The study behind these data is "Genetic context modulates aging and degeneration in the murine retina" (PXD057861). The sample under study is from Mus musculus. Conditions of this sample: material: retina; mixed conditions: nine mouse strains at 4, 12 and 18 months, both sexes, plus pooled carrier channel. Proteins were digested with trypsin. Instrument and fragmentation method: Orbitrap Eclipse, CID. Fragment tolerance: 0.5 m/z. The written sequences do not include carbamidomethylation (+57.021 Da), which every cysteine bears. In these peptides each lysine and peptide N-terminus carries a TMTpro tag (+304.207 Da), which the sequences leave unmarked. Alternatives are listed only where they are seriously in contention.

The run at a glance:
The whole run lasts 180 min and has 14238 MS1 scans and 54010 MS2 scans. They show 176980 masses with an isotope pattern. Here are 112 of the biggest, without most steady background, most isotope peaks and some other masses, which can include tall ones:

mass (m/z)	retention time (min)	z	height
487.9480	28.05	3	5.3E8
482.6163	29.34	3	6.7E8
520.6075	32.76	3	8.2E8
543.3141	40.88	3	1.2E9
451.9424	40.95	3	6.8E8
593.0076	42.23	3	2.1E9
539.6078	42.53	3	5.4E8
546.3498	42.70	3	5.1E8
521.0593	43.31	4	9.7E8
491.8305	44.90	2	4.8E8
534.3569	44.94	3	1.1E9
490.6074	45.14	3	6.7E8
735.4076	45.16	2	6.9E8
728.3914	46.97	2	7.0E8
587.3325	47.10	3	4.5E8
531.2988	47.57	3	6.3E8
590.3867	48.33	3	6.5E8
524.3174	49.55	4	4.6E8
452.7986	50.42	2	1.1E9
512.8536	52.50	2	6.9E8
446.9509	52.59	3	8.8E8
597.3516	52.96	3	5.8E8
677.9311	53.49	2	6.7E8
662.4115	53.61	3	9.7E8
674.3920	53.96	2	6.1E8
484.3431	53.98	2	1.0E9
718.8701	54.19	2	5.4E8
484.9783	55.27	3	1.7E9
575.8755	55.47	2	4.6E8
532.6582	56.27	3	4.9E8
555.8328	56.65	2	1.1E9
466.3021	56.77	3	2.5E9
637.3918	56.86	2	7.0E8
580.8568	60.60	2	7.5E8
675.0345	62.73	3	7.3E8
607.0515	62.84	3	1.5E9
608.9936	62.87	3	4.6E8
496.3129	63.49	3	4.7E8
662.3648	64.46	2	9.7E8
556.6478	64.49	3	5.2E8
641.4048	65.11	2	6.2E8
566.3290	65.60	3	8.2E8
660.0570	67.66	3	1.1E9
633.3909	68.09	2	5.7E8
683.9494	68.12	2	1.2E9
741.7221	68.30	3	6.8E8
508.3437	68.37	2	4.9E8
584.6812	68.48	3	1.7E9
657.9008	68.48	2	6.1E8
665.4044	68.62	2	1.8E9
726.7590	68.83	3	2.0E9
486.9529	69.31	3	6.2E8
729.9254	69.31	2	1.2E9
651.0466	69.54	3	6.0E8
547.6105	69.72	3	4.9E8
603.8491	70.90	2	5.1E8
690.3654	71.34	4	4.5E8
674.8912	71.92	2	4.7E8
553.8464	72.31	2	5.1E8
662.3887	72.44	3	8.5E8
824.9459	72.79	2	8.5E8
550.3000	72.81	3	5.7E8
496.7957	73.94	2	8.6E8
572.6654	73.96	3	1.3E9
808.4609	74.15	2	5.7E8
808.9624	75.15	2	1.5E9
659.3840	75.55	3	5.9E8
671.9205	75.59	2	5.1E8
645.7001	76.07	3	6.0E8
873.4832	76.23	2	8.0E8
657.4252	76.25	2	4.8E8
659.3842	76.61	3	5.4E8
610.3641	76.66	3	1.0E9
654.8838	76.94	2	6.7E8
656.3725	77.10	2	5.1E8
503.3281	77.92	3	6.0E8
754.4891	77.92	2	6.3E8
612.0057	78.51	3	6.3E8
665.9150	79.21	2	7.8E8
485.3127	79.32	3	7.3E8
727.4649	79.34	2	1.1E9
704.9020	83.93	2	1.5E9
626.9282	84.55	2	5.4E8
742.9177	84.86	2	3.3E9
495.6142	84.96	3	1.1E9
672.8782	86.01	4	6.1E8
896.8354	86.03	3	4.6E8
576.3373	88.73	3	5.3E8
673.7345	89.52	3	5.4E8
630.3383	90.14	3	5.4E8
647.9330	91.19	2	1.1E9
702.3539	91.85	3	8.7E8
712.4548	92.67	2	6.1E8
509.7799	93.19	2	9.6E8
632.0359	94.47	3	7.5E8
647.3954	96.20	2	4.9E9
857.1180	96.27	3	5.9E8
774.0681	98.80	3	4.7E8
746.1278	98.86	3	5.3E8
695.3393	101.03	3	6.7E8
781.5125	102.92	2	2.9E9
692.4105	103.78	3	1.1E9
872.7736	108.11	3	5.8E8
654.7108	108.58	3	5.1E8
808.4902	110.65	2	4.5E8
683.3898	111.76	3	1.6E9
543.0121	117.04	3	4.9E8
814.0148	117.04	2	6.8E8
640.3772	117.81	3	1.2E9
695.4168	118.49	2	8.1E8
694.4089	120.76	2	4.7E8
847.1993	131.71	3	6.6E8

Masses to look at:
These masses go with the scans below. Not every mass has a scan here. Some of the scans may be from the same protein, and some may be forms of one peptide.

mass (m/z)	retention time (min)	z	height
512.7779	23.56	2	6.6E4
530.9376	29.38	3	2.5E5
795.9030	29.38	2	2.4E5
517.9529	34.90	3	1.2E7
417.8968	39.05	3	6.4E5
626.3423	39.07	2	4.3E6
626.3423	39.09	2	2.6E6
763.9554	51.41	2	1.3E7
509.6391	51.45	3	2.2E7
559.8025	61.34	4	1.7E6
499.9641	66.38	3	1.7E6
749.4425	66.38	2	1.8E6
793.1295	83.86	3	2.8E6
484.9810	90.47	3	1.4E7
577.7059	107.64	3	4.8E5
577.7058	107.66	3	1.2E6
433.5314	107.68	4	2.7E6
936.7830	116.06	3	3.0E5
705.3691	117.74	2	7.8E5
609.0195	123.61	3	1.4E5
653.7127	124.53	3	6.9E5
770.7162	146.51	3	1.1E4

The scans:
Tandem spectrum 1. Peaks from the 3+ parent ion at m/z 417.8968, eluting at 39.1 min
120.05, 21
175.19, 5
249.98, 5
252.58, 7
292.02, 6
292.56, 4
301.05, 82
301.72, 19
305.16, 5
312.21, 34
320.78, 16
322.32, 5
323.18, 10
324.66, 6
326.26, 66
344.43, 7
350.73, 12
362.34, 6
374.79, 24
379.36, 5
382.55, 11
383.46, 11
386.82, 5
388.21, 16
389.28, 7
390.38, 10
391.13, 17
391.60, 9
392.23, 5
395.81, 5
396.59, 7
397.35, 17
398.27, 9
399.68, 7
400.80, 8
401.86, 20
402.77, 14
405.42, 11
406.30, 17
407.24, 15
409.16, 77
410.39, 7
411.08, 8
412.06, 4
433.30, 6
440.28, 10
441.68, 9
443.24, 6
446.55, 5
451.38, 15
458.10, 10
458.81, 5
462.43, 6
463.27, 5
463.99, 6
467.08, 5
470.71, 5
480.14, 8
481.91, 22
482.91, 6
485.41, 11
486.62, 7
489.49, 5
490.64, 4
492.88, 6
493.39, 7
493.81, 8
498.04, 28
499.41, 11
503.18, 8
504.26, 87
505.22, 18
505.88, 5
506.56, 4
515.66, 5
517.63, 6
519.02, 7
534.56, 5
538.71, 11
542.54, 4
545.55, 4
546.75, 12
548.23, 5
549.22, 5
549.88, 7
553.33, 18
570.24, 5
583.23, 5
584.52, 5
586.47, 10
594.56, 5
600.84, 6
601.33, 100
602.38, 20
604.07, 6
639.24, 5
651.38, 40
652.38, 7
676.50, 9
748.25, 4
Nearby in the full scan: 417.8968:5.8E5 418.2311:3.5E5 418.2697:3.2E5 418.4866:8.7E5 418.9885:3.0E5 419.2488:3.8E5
Best hit: QAFPNTNR 95%
Matched peaks: 601.33 [y5], 504.26 [y4 or b2], 301.05 [y5²⁺], 326.26 [b3²⁺], 651.38 [b3], 374.79 [y6²⁺ or b4²⁺], 120.05 [imm(F)], 602.38 [y5 isotope], 390.38 [y3], 652.38 [b3 isotope], 433.30 [b1], 175.19 [y1]

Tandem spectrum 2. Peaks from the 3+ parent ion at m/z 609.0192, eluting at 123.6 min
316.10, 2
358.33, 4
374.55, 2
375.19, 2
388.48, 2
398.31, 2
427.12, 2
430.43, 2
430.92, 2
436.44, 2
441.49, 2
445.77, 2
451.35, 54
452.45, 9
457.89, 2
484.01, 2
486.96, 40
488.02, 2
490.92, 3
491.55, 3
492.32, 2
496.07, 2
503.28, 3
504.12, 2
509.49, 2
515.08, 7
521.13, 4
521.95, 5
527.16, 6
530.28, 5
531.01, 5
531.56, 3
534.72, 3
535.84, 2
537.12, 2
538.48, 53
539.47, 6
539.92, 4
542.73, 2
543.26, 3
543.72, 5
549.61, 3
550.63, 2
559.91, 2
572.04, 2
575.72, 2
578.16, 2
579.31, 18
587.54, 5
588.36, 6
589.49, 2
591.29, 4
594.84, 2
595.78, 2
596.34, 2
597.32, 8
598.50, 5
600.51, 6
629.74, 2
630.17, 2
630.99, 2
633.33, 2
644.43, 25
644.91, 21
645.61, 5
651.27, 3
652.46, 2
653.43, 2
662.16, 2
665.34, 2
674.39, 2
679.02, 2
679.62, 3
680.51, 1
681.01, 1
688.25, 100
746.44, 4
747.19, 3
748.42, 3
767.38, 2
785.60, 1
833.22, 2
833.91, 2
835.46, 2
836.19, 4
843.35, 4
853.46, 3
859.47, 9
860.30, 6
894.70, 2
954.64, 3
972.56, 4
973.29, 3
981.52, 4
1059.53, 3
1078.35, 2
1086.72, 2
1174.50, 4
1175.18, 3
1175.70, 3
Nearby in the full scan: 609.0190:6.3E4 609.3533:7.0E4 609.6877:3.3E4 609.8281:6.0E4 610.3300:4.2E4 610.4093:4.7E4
Best hit: MYFIISDLSK 99%
Matched peaks: 688.25 [b9²⁺], 451.35 [y1], 538.48 [y2], 486.96 [b5²⁺], 644.43 [b8²⁺], 452.45 [y1 isotope], 859.47 [b4], 860.30 [b4 isotope], 539.47 [y2 isotope], 1174.50 [b7], 746.44 [b3], 972.56 [b5], 853.46 [y5], 1059.53 [b6]

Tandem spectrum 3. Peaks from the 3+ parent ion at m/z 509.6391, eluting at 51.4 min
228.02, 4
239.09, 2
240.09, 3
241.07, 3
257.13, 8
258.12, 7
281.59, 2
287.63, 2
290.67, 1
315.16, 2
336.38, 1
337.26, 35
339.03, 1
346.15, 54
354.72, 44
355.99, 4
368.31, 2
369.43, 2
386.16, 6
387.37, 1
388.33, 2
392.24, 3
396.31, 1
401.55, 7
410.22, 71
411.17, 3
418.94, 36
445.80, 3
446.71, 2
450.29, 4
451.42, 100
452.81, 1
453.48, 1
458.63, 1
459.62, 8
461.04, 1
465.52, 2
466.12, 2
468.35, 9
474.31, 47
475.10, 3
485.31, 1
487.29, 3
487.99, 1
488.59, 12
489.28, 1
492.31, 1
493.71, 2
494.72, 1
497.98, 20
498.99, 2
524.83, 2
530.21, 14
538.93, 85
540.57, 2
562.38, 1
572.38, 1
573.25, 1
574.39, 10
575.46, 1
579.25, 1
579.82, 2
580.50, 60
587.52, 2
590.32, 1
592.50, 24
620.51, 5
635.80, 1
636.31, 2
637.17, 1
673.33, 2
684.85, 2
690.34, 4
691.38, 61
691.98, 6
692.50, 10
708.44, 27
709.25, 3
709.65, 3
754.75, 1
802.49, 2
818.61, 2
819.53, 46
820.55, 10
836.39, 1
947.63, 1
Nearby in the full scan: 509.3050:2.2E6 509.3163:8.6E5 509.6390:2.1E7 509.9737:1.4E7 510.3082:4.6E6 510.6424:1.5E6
Best hit: SISVQQEK 99%
Matched peaks: 451.42 [y1], 538.93 [b7²⁺], 410.22 [b5²⁺], 691.38 [b4], 580.50 [y2], 346.15 [b4²⁺], 474.31 [b6²⁺], 819.53 [b5], 354.72 [y3²⁺], 418.94 [y4²⁺], 337.26 [b4-H2O²⁺], 708.44 [y3], 592.50 [b3], 574.39 [b3-H2O], 820.55 [b5 isotope], 468.35 [y5²⁺], 487.29 [b2-H2O], 392.24 [b1], 709.25 [y3 isotope], 575.46 [b3-H2O isotope]

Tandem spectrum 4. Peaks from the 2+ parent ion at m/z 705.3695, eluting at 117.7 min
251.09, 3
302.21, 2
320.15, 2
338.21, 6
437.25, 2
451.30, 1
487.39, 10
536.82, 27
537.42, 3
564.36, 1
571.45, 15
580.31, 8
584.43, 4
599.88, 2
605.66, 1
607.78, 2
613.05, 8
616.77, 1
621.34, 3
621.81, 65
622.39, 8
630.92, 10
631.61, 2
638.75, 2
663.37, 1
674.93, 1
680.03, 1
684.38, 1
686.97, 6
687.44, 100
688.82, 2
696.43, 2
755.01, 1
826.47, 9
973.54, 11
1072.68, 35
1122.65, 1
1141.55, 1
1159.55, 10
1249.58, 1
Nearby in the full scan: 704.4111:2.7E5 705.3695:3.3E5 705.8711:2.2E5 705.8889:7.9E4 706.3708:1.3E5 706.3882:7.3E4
Best hit: AISSYFVSTM 99%
Matched peaks: 1072.68 [b7], 973.54 [b6], 1159.55 [b8], 826.47 [b5], 338.21 [y3], 584.43 [y5], 251.09 [y2], 437.25 [y4]

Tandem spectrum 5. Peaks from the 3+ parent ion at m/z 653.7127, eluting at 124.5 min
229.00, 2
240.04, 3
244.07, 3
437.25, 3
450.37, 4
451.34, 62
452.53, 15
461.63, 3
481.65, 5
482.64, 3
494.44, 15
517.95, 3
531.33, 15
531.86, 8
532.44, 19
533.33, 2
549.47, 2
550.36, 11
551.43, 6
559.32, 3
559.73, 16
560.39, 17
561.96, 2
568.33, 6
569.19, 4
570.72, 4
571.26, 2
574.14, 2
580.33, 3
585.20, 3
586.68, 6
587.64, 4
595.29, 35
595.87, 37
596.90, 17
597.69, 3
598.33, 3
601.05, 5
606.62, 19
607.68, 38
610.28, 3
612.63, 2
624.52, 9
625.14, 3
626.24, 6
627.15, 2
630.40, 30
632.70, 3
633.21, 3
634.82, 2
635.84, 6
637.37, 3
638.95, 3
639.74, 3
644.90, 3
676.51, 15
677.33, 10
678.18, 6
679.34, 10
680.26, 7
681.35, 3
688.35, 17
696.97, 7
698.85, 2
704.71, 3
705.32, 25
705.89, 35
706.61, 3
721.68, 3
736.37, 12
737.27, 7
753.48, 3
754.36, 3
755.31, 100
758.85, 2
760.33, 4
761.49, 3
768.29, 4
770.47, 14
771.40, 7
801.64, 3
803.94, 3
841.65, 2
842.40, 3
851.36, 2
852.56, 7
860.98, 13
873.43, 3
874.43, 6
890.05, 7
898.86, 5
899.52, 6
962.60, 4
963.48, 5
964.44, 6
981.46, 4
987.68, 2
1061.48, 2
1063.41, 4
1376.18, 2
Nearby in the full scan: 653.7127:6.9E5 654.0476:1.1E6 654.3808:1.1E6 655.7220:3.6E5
Best hit: LDNLLNMAYGVK 99%
Matched peaks: 755.31 [b11²⁺], 451.34 [y1], 607.68 [y3], 595.29 [b8²⁺], 630.40 [b3-NH3], 532.44 [y2-H2O], 559.73 [b7²⁺], 494.44 [b6²⁺], 452.53 [y1 isotope], 770.47 [y4], 550.36 [y2], 760.33 [b4], 873.43 [b5], 841.65 [y5], 987.68 [b6]

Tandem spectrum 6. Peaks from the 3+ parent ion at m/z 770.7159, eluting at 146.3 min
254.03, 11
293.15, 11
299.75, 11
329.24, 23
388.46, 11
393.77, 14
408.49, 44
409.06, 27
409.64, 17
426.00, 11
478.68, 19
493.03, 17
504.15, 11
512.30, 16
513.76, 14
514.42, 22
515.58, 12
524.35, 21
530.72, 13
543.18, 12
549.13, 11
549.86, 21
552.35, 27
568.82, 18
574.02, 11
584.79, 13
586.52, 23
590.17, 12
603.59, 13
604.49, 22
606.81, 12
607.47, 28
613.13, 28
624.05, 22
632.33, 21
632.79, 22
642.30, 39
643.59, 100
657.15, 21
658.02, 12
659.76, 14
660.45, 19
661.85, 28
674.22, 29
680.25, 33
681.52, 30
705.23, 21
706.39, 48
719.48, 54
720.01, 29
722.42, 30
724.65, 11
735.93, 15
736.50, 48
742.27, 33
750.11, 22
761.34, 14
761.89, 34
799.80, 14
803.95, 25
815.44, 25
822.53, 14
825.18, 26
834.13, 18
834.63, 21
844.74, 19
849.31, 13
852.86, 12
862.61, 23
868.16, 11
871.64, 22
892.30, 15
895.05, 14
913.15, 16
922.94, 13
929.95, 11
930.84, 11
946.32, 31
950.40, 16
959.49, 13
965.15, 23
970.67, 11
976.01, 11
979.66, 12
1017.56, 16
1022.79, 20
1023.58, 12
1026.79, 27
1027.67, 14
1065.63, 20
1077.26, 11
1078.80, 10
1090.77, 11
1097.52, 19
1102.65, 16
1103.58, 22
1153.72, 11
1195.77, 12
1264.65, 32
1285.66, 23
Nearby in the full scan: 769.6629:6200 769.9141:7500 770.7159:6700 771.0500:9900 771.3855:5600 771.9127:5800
Best hit: NNWPPLPSNFPVGPCFY 80%
Matched peaks: 643.59 [y5], 719.48 [b3], 736.50 [b10²⁺], 742.27 [y6], 1026.79 [b6], 329.24 [y2], 586.52 [y4], 834.63 [b12²⁺], 1027.67 [b6 isotope]

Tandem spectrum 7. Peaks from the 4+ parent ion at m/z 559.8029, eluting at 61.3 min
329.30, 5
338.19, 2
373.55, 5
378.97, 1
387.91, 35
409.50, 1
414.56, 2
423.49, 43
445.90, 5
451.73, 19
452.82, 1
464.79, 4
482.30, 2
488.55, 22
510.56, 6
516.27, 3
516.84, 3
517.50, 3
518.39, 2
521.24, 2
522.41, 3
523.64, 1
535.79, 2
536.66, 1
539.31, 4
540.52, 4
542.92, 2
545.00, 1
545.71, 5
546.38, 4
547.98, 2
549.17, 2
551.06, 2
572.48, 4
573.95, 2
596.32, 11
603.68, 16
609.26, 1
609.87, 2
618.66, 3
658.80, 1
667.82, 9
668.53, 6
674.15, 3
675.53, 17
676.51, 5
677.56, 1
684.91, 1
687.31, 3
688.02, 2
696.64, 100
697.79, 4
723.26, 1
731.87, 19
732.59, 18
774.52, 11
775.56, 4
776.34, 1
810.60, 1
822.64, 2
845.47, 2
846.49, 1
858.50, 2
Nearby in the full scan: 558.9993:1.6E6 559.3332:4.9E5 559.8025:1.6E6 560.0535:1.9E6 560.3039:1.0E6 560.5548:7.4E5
Best hit: VLTGVAGEDAECHAAK 99%
Matched peaks: 696.64 [y10²⁺], 423.49 [b6²⁺], 387.91 [b5²⁺], 488.55 [y11³⁺], 731.87 [y11²⁺], 675.53 [b4], 603.68 [y8²⁺], 774.52 [b5], 667.82 [y9²⁺], 676.51 [b4 isotope], 775.56 [b5 isotope], 618.66 [b3], 522.41 [y2]

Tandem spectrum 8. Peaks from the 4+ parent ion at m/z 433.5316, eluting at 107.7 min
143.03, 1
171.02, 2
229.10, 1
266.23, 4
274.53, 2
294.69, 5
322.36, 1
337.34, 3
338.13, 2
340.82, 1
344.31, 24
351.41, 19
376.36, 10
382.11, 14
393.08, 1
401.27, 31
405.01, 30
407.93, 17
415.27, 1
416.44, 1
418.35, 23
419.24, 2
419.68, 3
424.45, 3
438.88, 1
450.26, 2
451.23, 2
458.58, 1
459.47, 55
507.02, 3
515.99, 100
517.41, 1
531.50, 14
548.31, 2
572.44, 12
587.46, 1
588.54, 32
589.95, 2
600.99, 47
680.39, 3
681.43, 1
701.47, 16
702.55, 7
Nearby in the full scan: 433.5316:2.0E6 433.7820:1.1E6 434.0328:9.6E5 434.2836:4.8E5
Best hit: ILGLLDTHLK 99%
Matched peaks: 515.99 [y6²⁺ or b7²⁺], 459.47 [y5²⁺], 600.99 [y8²⁺], 588.54 [b3], 401.27 [y8³⁺], 344.31 [y6³⁺], 418.35 [b1], 351.41 [y3²⁺ or b4²⁺], 407.93 [b5²⁺], 701.47 [y3 or b4], 382.11 [y7³⁺], 531.50 [b2], 572.44 [y7²⁺], 451.23 [y1], 419.24 [b1 isotope]

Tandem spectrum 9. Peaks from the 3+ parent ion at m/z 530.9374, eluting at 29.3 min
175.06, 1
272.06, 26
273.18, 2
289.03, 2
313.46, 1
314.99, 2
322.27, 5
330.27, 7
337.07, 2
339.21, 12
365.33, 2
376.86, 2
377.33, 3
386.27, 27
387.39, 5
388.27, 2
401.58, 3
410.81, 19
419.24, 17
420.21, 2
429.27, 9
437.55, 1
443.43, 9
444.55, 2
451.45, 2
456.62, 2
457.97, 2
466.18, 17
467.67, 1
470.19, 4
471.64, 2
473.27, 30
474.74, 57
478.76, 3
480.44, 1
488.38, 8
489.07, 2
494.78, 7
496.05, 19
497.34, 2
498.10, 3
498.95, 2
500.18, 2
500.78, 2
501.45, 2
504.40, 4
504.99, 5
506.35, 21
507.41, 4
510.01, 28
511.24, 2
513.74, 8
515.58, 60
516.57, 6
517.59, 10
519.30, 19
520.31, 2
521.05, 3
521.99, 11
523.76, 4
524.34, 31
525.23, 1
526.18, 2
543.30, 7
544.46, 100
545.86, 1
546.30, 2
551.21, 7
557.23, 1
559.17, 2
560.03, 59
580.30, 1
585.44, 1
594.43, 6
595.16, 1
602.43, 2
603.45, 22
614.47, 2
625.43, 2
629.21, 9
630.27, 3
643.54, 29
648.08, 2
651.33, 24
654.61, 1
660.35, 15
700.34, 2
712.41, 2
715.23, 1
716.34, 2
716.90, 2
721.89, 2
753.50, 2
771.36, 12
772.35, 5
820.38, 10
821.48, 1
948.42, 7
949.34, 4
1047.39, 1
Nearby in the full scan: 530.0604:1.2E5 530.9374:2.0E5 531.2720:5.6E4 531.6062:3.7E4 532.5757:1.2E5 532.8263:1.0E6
Best hit: NSPGCQVASNPR 99%
Matched peaks: 544.46 [y5], 515.58 [b7-H2O²⁺], 560.03 [b8²⁺], 474.74 [b6²⁺], 524.34 [b7²⁺], 473.27 [y4], 386.27 [y3], 272.06 [y2], 651.33 [b10-H2O²⁺], 603.45 [b3 or b9²⁺], 506.35 [b2], 410.81 [b5²⁺], 419.24 [b1], 660.35 [b4 or b10²⁺], 771.36 [y7], 820.38 [b5], 488.38 [b2-H2O], 543.30 [y10²⁺], 948.42 [b6], 494.78 [y9²⁺], 594.43 [b9-H2O²⁺], 772.35 [y7 isotope], 322.27 [y6²⁺], 387.39 [y3 isotope], 507.41 [b2 isotope], 949.34 [b6 isotope], 420.21 [b1 isotope], 821.48 [b5 isotope]

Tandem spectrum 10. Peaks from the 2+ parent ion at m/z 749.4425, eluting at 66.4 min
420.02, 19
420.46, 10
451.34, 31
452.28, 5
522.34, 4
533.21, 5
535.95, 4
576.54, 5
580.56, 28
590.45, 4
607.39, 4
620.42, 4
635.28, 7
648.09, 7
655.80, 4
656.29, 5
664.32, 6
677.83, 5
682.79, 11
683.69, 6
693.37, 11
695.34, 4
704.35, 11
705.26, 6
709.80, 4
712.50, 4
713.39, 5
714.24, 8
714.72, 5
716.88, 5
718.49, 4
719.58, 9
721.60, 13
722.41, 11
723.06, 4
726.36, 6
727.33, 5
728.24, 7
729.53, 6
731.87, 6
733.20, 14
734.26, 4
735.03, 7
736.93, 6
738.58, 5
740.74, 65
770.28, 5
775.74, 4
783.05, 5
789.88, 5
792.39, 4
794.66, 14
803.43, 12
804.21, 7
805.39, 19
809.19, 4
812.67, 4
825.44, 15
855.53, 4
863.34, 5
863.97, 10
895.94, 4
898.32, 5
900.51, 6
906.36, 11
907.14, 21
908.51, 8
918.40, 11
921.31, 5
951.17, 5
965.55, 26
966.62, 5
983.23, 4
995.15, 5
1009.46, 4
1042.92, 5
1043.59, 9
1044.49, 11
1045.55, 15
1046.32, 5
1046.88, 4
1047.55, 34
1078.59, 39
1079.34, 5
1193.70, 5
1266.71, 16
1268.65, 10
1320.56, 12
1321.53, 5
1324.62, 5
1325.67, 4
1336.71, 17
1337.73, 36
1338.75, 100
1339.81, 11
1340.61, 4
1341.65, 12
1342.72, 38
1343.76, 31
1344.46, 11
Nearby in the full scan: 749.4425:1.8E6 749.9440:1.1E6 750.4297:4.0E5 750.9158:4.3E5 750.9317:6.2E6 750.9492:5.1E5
Best hit: EVGNTLEK 98%
Matched peaks: 740.74 [parent-H2O²⁺], 1047.55 [b7], 451.34 [y1], 965.55 [y6], 805.39 [b5], 693.37 [y3], 918.40 [b6], 704.35 [b4], 908.51 [y5], 705.26 [b4 isotope], 900.51 [b6-H2O], 452.28 [y1 isotope], 966.62 [y6 isotope], 590.45 [b3]

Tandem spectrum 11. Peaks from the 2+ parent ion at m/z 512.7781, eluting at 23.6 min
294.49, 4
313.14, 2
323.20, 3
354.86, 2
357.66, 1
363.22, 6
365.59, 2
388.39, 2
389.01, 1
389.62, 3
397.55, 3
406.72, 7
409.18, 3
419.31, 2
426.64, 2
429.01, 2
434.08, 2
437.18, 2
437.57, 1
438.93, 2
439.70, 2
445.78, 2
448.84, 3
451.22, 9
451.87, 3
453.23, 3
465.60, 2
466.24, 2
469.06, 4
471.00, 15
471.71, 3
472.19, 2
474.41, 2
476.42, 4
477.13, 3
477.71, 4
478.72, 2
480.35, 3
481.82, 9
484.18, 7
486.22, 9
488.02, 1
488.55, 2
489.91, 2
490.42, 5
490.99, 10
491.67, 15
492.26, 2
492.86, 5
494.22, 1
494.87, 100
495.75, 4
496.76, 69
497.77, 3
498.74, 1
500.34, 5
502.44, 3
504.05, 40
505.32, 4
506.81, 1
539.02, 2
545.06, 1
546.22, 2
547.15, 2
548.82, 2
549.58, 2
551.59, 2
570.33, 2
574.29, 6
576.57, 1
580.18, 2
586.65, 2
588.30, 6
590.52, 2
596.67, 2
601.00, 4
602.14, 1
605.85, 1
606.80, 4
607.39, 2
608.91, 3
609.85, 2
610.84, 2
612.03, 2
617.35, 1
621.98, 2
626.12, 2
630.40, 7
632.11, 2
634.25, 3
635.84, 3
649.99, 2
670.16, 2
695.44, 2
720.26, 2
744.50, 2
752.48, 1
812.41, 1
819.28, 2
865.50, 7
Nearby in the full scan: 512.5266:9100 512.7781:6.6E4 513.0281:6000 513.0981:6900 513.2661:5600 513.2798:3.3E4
Best hit: no peptide assigned

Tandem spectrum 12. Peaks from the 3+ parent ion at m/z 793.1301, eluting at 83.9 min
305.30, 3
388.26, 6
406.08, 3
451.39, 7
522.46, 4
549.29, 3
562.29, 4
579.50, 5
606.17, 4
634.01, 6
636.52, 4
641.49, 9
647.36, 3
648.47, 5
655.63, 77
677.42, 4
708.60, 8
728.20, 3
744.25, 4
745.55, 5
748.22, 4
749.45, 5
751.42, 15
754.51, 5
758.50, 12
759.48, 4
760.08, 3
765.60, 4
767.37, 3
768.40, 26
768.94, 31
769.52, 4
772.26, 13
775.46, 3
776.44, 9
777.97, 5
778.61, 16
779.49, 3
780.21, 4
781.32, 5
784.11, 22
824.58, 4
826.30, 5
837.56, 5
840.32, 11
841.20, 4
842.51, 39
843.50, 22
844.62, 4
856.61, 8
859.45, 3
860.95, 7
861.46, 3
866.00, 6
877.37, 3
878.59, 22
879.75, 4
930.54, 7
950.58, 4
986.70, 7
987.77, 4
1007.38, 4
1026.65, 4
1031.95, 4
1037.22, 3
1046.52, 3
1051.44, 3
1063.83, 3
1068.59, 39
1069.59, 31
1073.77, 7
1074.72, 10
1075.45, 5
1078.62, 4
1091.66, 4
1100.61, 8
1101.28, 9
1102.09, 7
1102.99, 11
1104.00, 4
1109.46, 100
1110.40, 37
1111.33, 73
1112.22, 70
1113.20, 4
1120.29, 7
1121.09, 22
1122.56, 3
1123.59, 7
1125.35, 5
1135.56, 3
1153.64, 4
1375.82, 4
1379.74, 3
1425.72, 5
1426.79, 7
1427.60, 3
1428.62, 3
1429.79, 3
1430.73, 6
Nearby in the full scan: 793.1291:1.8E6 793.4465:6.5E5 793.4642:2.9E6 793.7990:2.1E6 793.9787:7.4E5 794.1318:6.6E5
Best hit: TLQETKPEPPVNFLR 99%
Matched peaks: 655.63 [b6²⁺], 1068.59 [y9], 842.51 [y7], 1069.59 [y9 isotope], 768.94 [b8²⁺], 843.50 [y7 isotope], 751.42 [y10²⁺], 758.50 [b4-H2O], 776.44 [b4], 986.70 [y14²⁺], 745.55 [y6], 648.47 [y5], 759.48 [b4-H2O isotope], 877.37 [b5], 647.36 [b3], 859.45 [b5-H2O], 549.29 [y4]

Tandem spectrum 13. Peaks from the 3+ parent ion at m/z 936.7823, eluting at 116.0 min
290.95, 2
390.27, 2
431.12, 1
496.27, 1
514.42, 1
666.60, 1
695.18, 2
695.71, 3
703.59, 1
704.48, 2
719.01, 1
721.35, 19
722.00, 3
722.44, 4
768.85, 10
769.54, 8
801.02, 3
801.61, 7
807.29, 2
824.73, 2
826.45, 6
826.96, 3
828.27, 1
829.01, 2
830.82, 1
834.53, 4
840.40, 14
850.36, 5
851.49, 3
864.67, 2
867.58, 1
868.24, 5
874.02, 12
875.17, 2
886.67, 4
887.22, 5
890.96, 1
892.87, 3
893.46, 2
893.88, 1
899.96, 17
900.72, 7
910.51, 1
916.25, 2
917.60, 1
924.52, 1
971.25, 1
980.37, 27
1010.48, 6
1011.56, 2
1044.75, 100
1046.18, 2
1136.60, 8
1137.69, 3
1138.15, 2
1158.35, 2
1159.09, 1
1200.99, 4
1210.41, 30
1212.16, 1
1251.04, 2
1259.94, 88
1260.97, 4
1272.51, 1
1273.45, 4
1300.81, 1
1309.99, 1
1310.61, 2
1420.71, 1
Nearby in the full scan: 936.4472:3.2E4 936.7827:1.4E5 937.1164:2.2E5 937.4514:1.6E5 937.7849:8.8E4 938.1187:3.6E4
Best hit: TSDSFDKFDFCEPSFVTGN 99%
Matched peaks: 1044.75 [b12²⁺], 1259.94 [b16²⁺], 1210.41 [b15²⁺], 980.37 [b11²⁺], 721.35 [y7], 899.96 [b10²⁺], 768.85 [b8²⁺], 1136.60 [b14²⁺], 826.45 [b9²⁺], 1010.48 [y9], 850.36 [y8], 851.49 [y8 isotope], 1011.56 [y9 isotope]

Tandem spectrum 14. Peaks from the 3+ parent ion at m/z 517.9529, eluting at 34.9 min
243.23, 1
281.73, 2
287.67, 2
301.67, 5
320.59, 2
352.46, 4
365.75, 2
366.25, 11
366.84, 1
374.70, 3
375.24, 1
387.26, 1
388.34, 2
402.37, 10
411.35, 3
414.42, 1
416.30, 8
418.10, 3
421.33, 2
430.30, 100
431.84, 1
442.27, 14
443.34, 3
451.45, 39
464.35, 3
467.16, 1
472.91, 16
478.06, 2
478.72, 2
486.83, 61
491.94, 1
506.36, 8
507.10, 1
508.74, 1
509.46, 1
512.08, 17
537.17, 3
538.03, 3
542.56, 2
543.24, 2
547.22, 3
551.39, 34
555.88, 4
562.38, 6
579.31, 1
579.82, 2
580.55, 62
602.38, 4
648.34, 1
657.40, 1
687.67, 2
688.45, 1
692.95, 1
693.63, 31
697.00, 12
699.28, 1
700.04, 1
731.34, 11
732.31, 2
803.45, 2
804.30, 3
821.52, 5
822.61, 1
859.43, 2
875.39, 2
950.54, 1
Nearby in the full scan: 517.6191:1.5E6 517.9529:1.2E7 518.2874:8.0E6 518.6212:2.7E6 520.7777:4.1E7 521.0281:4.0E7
Best hit: HCEQLEK 99%
Matched peaks: 430.30 [b4²⁺], 580.55 [y2], 486.83 [b5²⁺], 451.45 [y1], 551.39 [b6²⁺], 693.63 [y3], 512.08 [parent-H2O³⁺], 442.27 [b1], 366.25 [b3²⁺], 731.34 [b3], 402.37 [y4-H2O²⁺], 562.38 [y2-H2O], 821.52 [y4], 301.67 [b2²⁺], 555.88 [y6²⁺], 602.38 [b2], 411.35 [y4²⁺], 443.34 [b1 isotope], 859.43 [b4], 732.31 [b3 isotope], 822.61 [y4 isotope]

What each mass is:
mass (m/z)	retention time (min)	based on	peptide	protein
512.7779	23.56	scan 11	unknown	-
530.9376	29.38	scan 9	NSPGCQVASNPR	Xrn2
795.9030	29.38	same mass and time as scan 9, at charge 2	NSPGCQVASNPR	Xrn2
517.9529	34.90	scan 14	HCEQLEK	Uqcrh
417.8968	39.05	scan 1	QAFPNTNR	Eef1g
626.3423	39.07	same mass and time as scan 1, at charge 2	QAFPNTNR	Eef1g
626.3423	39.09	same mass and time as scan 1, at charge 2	QAFPNTNR	Eef1g
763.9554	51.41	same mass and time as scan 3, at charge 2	SISVQQEK	Atp5pb
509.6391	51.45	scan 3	SISVQQEK	Atp5pb
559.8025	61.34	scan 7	VLTGVAGEDAECHAAK	Ipo7
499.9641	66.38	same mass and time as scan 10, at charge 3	EVGNTLEK	Macroh2a1
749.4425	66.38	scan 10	EVGNTLEK	Macroh2a1
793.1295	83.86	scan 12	TLQETKPEPPVNFLR	Pcmtd2
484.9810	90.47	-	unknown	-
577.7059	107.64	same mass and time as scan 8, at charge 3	ILGLLDTHLK	Eef1g
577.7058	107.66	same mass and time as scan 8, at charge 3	ILGLLDTHLK	Eef1g
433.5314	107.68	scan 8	ILGLLDTHLK	Eef1g
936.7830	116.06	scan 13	TSDSFDKFDFCEPSFVTGN	Pcmtd2
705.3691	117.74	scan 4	AISSYFVSTM	Macroh2a1
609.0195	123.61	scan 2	MYFIISDLSK	Dync2h1
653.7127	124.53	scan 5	LDNLLNMAYGVK	Elavl4 (or a close relative)
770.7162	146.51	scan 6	NNWPPLPSNFPVGPCFY (uncertain)	Scamp1, if the peptide is right

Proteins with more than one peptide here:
- Scans 1 and 8: 2 peptides of Elongation factor 1-gamma (Eef1g, Q9D8N0). These scans cover residues 138-147 and 182-189 of its 437 residues.
- Scans 4 and 10: 2 peptides of Core histone macro-H2A.1 (Macroh2a1, Q9QZQ8). These scans cover residues 225-232 and 330-339 of its 369 residues.
- Scans 12 and 13: 2 peptides of Protein-L-isoaspartate O-methyltransferase domain-containing protein 2 (Pcmtd2, Q8BHD8). These scans cover residues 131-149 and 323-337 of its 359 residues.